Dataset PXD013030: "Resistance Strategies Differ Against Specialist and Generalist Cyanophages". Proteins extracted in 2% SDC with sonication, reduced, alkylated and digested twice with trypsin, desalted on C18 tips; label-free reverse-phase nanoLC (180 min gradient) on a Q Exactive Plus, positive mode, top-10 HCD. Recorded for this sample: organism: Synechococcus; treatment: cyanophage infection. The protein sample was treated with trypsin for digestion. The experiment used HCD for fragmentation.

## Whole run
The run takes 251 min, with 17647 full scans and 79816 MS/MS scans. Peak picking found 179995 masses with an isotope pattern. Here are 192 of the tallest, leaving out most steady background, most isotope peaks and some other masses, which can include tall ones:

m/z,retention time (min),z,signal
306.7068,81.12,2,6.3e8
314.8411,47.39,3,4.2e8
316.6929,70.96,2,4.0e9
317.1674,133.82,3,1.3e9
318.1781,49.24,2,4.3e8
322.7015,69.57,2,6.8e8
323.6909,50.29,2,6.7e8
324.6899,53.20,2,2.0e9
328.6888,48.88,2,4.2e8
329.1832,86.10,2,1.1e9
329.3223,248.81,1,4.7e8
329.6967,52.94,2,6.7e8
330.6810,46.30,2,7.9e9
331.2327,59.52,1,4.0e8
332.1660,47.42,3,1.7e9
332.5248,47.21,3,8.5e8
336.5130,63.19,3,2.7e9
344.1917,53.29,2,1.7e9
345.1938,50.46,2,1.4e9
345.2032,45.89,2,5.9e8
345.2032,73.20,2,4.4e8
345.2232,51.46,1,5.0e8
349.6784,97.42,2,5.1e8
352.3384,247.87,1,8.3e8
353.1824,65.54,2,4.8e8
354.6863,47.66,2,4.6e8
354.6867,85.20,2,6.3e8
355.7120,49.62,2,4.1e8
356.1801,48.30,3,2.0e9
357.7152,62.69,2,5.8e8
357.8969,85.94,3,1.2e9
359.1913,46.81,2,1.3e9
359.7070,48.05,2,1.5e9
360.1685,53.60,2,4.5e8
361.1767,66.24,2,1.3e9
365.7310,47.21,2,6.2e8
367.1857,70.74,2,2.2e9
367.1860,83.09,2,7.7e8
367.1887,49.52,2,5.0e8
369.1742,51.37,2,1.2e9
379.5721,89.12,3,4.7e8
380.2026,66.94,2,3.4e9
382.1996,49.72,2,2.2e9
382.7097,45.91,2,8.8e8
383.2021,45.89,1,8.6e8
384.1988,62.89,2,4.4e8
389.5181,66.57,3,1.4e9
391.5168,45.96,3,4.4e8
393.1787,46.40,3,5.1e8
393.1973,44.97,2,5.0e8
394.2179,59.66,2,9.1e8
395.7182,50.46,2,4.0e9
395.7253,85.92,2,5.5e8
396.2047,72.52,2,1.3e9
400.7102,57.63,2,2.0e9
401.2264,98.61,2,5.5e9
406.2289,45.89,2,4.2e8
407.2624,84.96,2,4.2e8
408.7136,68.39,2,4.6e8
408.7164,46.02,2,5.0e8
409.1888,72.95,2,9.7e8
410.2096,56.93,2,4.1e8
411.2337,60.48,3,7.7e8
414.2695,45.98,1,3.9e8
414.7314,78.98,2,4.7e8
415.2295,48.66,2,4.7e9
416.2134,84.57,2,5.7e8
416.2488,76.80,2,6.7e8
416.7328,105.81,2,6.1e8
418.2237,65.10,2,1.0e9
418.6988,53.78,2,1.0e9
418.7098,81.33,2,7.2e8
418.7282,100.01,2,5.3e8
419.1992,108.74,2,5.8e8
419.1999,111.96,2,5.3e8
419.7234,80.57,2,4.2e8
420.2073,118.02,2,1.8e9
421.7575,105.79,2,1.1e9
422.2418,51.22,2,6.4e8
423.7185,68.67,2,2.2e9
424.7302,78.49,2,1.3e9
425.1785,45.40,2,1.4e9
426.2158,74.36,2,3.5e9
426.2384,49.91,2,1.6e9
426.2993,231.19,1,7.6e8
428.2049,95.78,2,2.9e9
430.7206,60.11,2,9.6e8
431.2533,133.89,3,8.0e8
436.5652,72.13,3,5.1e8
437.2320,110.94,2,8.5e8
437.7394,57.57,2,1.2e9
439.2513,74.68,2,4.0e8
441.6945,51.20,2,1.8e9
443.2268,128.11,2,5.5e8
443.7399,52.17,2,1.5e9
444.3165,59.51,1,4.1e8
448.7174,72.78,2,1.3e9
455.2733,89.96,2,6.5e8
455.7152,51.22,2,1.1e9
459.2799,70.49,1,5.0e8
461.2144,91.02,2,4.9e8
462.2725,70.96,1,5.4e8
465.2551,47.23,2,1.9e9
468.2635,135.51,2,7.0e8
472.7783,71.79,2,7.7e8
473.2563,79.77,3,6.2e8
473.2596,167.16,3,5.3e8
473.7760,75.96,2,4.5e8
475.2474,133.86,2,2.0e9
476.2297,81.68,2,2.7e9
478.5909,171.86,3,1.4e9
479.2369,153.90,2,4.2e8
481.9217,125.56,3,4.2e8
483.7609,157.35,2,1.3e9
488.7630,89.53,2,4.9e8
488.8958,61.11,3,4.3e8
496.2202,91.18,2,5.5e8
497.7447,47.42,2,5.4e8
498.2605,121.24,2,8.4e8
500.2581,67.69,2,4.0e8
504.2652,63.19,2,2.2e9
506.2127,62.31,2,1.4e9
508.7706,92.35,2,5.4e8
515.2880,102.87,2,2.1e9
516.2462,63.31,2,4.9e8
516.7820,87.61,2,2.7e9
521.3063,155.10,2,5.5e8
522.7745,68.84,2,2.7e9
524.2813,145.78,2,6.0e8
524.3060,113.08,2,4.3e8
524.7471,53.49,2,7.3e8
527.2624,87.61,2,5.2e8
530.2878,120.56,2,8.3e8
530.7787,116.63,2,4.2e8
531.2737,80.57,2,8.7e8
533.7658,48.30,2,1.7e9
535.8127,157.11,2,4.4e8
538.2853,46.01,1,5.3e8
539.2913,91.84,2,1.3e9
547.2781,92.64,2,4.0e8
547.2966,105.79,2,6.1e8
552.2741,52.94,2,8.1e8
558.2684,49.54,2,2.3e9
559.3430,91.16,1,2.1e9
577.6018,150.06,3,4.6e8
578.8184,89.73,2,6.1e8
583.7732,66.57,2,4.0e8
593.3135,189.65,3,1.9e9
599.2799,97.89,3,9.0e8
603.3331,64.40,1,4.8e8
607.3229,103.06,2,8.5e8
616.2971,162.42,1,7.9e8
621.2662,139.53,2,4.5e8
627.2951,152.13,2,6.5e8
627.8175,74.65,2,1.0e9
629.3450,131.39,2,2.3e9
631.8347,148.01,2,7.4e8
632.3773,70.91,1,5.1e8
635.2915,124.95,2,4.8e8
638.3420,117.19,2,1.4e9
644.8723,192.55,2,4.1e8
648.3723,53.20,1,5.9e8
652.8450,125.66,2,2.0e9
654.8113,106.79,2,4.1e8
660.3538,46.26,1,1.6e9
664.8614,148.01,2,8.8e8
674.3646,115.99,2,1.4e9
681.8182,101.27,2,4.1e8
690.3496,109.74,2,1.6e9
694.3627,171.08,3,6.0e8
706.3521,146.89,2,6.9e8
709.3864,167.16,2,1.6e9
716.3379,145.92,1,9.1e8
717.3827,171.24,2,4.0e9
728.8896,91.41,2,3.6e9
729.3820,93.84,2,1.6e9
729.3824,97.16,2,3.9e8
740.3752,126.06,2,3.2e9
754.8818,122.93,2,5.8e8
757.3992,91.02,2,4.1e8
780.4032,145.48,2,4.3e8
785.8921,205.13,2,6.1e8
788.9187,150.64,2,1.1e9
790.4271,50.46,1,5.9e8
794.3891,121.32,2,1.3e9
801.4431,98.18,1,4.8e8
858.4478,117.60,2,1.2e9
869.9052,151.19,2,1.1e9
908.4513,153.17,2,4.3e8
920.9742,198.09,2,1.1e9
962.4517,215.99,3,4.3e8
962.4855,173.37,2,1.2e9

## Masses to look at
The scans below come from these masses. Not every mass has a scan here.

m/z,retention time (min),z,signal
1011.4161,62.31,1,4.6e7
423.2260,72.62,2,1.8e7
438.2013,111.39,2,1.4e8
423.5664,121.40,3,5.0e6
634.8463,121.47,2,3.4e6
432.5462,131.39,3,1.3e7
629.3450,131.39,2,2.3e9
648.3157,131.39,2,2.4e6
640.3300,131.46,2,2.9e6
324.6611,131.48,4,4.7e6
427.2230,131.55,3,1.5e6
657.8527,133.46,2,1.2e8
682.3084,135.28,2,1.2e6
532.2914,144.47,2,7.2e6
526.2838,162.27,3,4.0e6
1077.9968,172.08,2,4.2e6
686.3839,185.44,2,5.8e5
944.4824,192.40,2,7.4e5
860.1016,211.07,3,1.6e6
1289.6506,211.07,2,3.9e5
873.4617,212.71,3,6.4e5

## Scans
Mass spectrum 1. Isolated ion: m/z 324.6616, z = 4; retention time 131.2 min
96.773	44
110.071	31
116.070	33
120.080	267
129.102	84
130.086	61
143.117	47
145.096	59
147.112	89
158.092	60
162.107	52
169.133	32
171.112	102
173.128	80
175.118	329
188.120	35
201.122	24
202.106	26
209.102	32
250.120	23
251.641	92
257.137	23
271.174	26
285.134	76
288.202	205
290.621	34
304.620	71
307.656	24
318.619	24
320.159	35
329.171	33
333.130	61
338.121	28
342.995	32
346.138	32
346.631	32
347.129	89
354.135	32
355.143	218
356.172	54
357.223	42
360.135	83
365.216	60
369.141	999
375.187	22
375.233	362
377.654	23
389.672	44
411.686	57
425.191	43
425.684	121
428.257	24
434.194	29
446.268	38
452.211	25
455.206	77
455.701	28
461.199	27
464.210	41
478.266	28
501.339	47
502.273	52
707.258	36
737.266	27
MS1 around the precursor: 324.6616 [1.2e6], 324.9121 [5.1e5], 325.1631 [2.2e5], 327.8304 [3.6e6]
Assigned peaks:
y1	175.12
y2	288.20
y3	375.23
y3^2	188.12
y4	446.27
y9^2	464.21
b8	737.27
y1-17	158.09
y2-17	271.17
y3-18	357.22
y4-18	428.26
y9-18^2	455.21
y9-17^2	455.70
a2	145.10
prec-18^4	320.16
Possible peptides:
- TAPVGGSELASLR with a calcium ion in place of two protons (+37.947 Da) (unlocalised) (confidence 90%)

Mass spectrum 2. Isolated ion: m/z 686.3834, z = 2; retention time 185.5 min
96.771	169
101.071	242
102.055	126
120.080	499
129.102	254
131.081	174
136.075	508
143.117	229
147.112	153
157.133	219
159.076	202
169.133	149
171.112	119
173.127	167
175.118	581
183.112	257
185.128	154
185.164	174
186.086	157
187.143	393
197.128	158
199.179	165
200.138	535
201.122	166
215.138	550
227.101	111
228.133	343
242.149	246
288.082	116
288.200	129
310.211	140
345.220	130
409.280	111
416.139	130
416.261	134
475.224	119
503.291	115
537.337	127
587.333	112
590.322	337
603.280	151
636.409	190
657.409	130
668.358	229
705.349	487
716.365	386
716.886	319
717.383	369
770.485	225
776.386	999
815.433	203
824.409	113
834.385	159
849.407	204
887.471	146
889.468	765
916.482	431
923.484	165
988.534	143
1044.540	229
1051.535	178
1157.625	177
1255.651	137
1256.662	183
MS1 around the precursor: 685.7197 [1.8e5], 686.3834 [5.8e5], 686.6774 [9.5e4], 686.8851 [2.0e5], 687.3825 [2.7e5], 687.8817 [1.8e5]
Assigned peaks:
y1	175.12
y4	475.22
y5	603.28
y6	716.37
y7	815.43
y8	916.48
y9	1044.54
y10	1157.63
b2	215.14
b2-18	197.13
b3-18	310.21
a2	187.14
imm Q	101.07
Possible peptides:
- TLLQTVLQQGDR (confidence 99%)

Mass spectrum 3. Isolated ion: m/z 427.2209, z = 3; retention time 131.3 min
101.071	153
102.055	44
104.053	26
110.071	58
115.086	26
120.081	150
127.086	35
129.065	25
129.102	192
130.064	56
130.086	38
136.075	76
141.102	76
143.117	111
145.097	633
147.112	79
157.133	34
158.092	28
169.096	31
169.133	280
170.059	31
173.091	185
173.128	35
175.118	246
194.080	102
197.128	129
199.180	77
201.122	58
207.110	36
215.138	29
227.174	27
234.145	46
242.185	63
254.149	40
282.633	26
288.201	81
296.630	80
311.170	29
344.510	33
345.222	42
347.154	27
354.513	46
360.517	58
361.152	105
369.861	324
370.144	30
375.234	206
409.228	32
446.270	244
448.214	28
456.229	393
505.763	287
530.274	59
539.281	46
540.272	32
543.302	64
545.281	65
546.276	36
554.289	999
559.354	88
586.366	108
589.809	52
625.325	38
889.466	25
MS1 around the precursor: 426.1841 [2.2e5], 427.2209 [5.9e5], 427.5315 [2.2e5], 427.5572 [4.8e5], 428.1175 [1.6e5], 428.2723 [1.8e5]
Against scan 1, this peptide measures about 15.98 Da lighter. Recurring here: that scan's y1, y2, y3 and y4. Shifted by that mass, divided by the ion's charge: scan 1's y9^2 to 456.23.
Assigned peaks:
y1	175.12
y2	288.20
y3	375.23
y4	446.27
y5	559.35
y9^2	456.23
y10^2	505.76
y11^2	554.29
y11^3	369.86
y12^2	589.81
b2	173.09
y1-17	158.09
y11-18^2	545.28
a2	145.10
internal AP-28	141.10
internal AP	169.10
internal PV-28	169.13
internal SL-28	173.13
internal PV	197.13
internal SL	201.12
internal PVG	254.15
internal PVGG	311.17
Possible peptides:
- TAPVGGSELASLR and a sodium ion in place of a proton (+21.982 Da), position not fixed by the fragments (confidence 90%)

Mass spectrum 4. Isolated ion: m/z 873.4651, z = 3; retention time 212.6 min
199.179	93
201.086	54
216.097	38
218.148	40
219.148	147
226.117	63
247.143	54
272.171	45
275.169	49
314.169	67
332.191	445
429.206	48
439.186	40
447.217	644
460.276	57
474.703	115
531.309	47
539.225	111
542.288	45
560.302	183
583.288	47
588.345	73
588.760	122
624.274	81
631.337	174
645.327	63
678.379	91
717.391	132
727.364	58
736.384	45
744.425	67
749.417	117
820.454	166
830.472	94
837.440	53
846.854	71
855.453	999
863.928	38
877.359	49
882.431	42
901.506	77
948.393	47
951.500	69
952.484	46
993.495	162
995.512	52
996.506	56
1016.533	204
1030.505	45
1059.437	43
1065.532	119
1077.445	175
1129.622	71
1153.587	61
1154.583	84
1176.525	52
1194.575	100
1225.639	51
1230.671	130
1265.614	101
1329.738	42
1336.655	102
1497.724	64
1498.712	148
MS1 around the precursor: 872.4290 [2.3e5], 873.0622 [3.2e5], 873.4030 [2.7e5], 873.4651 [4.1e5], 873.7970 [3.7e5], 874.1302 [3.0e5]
Assigned peaks:
y5	588.35
y6	717.39
y7	830.47
y8	901.51
y9	1016.53
y10	1129.62
y11	1230.67
y12	1329.74
b9	993.50
b12^2	645.33
b18^2	951.50
b14-18^2	736.38
Possible peptides:
- IHTIEANVDPQAVTLDAIESNIVR (confidence 90%)

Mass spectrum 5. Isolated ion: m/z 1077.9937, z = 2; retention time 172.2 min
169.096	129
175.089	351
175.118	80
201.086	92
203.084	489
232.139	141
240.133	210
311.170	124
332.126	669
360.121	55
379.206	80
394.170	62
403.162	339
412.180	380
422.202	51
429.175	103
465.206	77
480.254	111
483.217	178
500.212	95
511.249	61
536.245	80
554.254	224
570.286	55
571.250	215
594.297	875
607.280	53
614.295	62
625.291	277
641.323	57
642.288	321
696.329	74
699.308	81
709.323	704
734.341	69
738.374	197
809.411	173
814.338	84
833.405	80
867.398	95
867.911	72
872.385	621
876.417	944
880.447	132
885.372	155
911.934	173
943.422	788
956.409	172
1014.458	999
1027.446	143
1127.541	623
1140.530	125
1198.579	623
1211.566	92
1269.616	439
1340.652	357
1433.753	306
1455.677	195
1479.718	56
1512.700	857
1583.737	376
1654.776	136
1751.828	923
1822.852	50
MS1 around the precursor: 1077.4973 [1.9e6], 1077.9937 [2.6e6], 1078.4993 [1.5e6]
Assigned peaks: no ion series assigned
Possible peptides: no confident match

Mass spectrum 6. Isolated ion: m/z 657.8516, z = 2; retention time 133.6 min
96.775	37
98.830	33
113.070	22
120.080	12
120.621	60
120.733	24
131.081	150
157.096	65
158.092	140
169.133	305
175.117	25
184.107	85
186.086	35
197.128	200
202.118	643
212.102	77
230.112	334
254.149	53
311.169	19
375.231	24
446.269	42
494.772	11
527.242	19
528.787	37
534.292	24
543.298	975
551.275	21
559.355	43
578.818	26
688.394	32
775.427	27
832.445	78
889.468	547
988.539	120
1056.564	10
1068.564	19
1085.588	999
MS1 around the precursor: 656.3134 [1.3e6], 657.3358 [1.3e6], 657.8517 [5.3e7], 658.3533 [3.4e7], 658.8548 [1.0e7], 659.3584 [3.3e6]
Against scan 1, the neutral mass is about 19.07 Da heavier. The peaks in common include that scan's y1, y3 and y4.
Assigned peaks:
y1	175.12
y3	375.23
y4	446.27
y5	559.36
y6	688.39
y7	775.43
y8	832.45
y9	889.47
y10	988.54
y10^2	494.77
y11	1085.59
y11^2	543.30
y12^2	578.82
b2	230.11
y1-17	158.09
y11-17	1068.56
y11-18^2	534.29
b2-18	212.10
a1	131.08
a2	202.12
internal VG	157.10
internal PV-28	169.13
internal PV	197.13
internal PVG	254.15
internal PVGG	311.17
internal PVGGSE	527.24
Possible peptides:
- [Carbamidomethyl]-TAPVGGSELASLR (confidence 80%)
- none of these (confidence 20%)

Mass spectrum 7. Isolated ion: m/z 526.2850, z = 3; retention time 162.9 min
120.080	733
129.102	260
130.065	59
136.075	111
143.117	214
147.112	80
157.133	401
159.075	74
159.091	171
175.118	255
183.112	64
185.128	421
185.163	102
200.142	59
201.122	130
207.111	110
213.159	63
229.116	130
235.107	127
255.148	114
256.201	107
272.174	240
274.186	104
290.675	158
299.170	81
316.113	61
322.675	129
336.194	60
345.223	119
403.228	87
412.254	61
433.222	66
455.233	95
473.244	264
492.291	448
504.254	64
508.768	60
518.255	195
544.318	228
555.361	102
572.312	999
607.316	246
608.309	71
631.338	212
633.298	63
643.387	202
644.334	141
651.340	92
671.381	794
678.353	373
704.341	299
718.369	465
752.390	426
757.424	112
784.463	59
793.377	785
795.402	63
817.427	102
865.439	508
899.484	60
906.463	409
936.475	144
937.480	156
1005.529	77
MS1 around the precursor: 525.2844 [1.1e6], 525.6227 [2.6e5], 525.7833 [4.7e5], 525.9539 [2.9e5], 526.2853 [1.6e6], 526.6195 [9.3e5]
Assigned peaks:
y1	175.12
y3	345.22
y4	492.29
y5	607.32
y6	678.35
y7	793.38
y8	906.46
y9	1005.53
b5	473.24
b6	572.31
b7	671.38
b7^2	336.19
b8	784.46
b9	899.48
b5-18	455.23
a6	544.32
a7	643.39
internal AS	159.08
internal TV-18	183.11
internal VL-28	185.16
internal TV	201.12
internal VL	213.16
internal LD	229.12
imm F	120.08
Possible peptides:
- RGASTVVLDADFGLR (confidence 99%)

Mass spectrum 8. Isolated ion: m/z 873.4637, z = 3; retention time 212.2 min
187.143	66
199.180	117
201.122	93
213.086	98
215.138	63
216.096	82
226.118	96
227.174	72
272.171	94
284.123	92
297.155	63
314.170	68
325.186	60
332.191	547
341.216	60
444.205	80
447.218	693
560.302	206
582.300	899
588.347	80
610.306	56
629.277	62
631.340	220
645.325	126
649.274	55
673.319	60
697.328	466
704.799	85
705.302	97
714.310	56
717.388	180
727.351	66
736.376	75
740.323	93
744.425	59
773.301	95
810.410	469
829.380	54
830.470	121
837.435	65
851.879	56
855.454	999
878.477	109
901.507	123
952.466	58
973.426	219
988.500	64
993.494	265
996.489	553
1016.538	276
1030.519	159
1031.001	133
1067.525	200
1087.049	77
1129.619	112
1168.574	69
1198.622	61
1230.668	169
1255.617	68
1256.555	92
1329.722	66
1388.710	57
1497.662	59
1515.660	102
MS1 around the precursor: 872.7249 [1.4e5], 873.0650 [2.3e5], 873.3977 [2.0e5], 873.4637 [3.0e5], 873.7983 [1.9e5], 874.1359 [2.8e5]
Same precursor as scan 4 and at about the same time. Shared peaks include scan 4's y5, y6, y7, y8, y9, y10, y11 and y12.
Assigned peaks:
y5	588.35
y6	717.39
y7	830.47
y8	901.51
y9	1016.54
y10	1129.62
y11	1230.67
y12	1329.72
b8	878.48
b9	993.49
b12^2	645.33
b13	1388.71
b14-18^2	736.38
Possible peptides:
- IHTIEANVDPQAVTLDAIESNIVR (confidence 90%)

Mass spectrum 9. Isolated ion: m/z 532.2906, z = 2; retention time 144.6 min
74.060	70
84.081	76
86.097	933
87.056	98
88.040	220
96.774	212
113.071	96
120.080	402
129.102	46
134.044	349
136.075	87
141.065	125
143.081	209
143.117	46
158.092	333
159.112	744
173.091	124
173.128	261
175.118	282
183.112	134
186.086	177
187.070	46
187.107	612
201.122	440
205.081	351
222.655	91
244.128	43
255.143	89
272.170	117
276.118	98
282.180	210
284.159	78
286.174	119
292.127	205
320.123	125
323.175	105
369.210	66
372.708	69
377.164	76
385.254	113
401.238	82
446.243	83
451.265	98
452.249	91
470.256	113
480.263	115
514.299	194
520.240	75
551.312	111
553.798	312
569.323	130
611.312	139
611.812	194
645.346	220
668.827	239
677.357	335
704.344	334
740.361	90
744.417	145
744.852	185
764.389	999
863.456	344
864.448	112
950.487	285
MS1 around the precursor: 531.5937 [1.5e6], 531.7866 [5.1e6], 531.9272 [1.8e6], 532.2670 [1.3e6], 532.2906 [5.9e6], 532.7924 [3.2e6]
Assigned peaks:
y1	175.12
y2	272.17
y3	385.25
y4	514.30
y5	677.36
y6	764.39
y7	863.46
y8	950.49
b2	201.12
y1-17	158.09
y2-17	255.14
b2-18	183.11
b3-18	282.18
b4-18	369.21
a2	173.13
imm L/I	86.10
imm Y	136.08
Possible peptides:
- LSVSYELPR (confidence 99%)

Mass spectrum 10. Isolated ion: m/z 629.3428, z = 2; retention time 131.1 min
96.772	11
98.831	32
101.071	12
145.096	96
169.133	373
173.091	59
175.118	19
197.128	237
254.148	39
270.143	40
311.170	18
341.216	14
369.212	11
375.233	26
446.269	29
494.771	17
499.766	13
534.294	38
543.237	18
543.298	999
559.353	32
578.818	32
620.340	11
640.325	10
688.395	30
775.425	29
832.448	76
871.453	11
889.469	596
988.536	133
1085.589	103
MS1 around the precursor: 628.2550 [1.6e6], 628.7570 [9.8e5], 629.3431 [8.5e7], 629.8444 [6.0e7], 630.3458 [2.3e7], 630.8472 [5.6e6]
Against scan 3, this peptide measures about 21.97 Da lighter. Recurring here: that scan's b2, y1, y3, y4 and y5. Moved by the same mass, divided by the ion's charge: that scan's y10^2 to 494.77, y11^2 to 543.30, y12^2 to 578.82.
Assigned peaks:
y1	175.12
y3	375.23
y4	446.27
y5	559.35
y6	688.40
y7	775.43
y8	832.45
y9	889.47
y10	988.54
y10^2	494.77
y11	1085.59
y11^2	543.30
y12^2	578.82
b2	173.09
b3	270.14
b4	369.21
y9-18	871.45
y11-18^2	534.29
a2	145.10
a4	341.22
prec-18^2	620.34
internal PV-28	169.13
internal PV	197.13
internal PVG	254.15
internal PVGG	311.17
Possible peptides:
- TAPVGGSELASLR (confidence 99%)

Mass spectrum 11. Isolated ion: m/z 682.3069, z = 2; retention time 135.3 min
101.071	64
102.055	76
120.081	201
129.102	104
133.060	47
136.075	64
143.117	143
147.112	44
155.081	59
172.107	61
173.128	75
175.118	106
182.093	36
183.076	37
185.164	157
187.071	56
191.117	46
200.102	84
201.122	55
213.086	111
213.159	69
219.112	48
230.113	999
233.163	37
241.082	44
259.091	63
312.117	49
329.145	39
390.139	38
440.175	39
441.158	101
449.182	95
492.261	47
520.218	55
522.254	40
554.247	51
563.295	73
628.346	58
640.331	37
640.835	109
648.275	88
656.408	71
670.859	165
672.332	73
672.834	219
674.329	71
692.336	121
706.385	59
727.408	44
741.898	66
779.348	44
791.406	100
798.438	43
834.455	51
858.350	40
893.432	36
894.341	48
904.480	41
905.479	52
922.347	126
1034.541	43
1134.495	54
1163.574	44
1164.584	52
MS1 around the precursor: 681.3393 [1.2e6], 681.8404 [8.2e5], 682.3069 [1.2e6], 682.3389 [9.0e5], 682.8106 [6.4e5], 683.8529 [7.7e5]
Assigned peaks: no ion series assigned
Possible peptides: unknown

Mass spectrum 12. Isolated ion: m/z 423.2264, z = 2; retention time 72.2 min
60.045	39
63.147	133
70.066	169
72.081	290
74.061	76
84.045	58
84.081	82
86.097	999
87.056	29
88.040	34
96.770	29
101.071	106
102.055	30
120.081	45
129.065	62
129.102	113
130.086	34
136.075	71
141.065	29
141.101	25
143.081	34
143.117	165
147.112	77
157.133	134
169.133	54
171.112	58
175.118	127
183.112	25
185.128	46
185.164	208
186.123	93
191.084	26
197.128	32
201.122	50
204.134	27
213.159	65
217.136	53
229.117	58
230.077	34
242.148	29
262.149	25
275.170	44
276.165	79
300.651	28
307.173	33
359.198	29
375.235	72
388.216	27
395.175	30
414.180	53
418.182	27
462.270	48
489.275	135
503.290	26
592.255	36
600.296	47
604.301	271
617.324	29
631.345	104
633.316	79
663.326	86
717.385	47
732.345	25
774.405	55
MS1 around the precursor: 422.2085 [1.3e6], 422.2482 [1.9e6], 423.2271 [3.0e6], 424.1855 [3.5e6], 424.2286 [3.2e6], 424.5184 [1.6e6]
Assigned peaks:
y1	175.12
y2	262.15
y4	489.28
y5	604.30
y6	717.39
y6^2	359.20
b2	242.15
a1	101.07
imm S	60.05
imm V	72.08
imm Q-17	84.05
imm L/I	86.10
imm D	88.04
Possible peptides:
- QIDQVSR (confidence 99%)

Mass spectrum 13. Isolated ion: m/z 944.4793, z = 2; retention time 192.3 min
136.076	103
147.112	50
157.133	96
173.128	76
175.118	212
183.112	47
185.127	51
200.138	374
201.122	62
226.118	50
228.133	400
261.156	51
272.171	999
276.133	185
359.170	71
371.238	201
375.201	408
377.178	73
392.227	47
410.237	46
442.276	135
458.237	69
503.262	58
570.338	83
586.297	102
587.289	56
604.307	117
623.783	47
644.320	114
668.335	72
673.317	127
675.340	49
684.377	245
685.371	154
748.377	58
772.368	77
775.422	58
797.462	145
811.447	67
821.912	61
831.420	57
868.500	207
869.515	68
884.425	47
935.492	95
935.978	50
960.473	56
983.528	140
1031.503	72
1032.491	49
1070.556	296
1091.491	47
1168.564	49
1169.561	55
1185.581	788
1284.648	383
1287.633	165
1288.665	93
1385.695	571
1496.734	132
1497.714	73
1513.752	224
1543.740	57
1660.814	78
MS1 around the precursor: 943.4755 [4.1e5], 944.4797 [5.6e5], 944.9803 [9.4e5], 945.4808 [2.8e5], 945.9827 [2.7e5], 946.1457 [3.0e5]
Assigned peaks: no ion series assigned
Possible peptides: no reliable match

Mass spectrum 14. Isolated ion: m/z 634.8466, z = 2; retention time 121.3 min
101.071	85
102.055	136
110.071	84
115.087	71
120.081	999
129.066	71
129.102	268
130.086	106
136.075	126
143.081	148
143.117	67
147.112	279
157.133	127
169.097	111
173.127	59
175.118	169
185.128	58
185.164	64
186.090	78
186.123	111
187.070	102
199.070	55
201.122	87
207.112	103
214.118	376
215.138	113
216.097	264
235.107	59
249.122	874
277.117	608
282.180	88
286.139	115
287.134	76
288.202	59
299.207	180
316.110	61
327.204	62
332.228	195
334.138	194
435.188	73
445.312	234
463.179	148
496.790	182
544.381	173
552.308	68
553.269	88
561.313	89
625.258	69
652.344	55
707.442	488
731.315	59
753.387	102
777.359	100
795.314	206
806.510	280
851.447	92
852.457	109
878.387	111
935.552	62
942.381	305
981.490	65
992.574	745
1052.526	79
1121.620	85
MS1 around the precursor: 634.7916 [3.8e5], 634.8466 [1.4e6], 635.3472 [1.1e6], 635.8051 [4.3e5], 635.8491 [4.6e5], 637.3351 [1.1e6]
Assigned peaks:
y1	147.11
y2	332.23
y3	445.31
y4	544.38
y5	707.44
y6	806.51
y7	935.55
y8	992.57
y8^2	496.79
y9	1121.62
y9^2	561.31
b2	277.12
b3	334.14
b4	463.18
y1-18	129.10
y1-17	130.09
y9-18^2	552.31
a2	249.12
a4	435.19
internal EG	187.07
internal GEV	286.14
internal LK[Carbamidomethyl]	299.21
internal EGE	316.11
imm E	102.06
imm F	120.08
imm Y	136.08
Possible peptides:
- FEGEVYVLK[Carbamidomethyl]K (confidence 90%)

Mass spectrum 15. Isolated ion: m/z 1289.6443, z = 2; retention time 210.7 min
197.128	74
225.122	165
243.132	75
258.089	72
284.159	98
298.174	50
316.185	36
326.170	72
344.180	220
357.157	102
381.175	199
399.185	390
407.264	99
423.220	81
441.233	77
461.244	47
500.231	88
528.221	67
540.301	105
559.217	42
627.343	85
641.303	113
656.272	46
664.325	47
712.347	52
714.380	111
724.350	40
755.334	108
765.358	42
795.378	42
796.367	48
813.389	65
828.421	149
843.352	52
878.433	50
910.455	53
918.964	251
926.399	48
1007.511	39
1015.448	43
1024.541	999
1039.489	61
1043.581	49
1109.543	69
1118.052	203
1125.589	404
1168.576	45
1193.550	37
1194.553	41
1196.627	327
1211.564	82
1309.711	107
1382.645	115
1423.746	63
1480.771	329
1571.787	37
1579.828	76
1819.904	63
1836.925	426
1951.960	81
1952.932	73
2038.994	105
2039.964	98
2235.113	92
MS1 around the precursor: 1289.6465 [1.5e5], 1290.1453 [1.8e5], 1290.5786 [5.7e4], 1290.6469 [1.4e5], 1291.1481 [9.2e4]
Assigned peaks:
y3	407.26
y6	714.38
y7	828.42
y9	1024.54
y10	1125.59
y11	1196.63
y12	1309.71
y13	1423.75
y14	1480.77
y15	1579.83
y17	1836.93
y17^2	918.96
y19	2038.99
y21	2235.11
y21^2	1118.05
y22^2	1168.58
b2	243.13
b3	344.18
b4	441.23
b5	540.30
b13	1382.65
y8-17	910.46
y9-17	1007.51
y17-17	1819.90
y21-17^2	1109.54
b2-18	225.12
b3-18	326.17
b4-18	423.22
b7-18	724.35
a3	316.19
internal PV	197.13
internal PC[Carbamidomethyl]	258.09
internal PVS	284.16
internal VTP	298.17
internal PC[Carbamidomethyl]V	357.16
internal PVSD	399.19
internal PC[Carbamidomethyl]VGN	528.22
internal PC[Carbamidomethyl]VGNL	641.30
internal PVSDPC[Carbamidomethyl]	656.27
Possible peptides:
- [Acetyl]-TVTPVSDPC[Carbamidomethyl]VGNLATPVNSGYFIK (confidence 99%)

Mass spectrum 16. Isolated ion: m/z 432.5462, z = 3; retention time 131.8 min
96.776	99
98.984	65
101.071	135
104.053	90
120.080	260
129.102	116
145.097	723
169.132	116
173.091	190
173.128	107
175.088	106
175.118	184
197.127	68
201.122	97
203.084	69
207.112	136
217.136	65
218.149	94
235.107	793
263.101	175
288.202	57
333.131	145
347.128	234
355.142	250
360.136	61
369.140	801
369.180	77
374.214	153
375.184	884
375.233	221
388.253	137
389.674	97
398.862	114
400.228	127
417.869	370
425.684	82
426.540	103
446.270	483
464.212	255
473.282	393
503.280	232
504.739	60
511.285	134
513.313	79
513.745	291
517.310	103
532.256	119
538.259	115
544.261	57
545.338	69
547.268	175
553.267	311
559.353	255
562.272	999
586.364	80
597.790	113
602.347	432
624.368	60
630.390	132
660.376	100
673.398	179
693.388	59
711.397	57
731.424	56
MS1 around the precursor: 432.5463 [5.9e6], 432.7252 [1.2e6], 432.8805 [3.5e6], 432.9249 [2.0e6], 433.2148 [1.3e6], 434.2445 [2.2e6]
The same neutral mass as scan 1, in a different charge state. Recurring here: scan 1's y1, y2, y3, y4 and y9^2.
Assigned peaks:
y1	175.12
y2	288.20
y3	375.23
y4	446.27
y5	559.35
y9^2	464.21
y10^2	513.75
y11^2	562.27
y11^3	375.18
y12^2	597.79
y12^3	398.86
b2	173.09
y10-18^2	504.74
y11-18^2	553.27
a2	145.10
prec-18^3	426.54
Possible peptides:
- TAPVGGSELASLR with a calcium ion in place of two protons (+37.947 Da); the site is not settled (confidence 90%)

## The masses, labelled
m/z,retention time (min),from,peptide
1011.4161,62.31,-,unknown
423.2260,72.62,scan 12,QIDQVSR
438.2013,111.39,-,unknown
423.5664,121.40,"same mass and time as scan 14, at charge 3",FEGEVYVLK[Carbamidomethyl]K
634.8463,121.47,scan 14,FEGEVYVLK[Carbamidomethyl]K
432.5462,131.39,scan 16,"TAPVGGSELASLR plus a calcium ion in place of two protons (+37.947 Da), site not determined"
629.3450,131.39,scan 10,TAPVGGSELASLR
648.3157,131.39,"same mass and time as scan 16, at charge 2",TAPVGGSELASLR + a calcium ion in place of two protons (+37.947 Da) (site open)
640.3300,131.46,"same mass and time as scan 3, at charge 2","TAPVGGSELASLR plus a sodium ion in place of a proton (+21.982 Da), site not determined"
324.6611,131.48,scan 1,TAPVGGSELASLR with a calcium ion in place of two protons (+37.947 Da); the site is not settled
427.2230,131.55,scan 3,TAPVGGSELASLR + a sodium ion in place of a proton (+21.982 Da) (site open)
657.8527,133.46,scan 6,[Carbamidomethyl]-TAPVGGSELASLR (uncertain)
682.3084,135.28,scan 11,unknown
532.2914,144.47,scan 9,LSVSYELPR
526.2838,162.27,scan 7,RGASTVVLDADFGLR
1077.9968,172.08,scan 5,unknown
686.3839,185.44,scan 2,TLLQTVLQQGDR
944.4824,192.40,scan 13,unknown
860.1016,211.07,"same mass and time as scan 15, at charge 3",[Acetyl]-TVTPVSDPC[Carbamidomethyl]VGNLATPVNSGYFIK
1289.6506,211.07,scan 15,[Acetyl]-TVTPVSDPC[Carbamidomethyl]VGNLATPVNSGYFIK
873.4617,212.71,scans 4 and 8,IHTIEANVDPQAVTLDAIESNIVR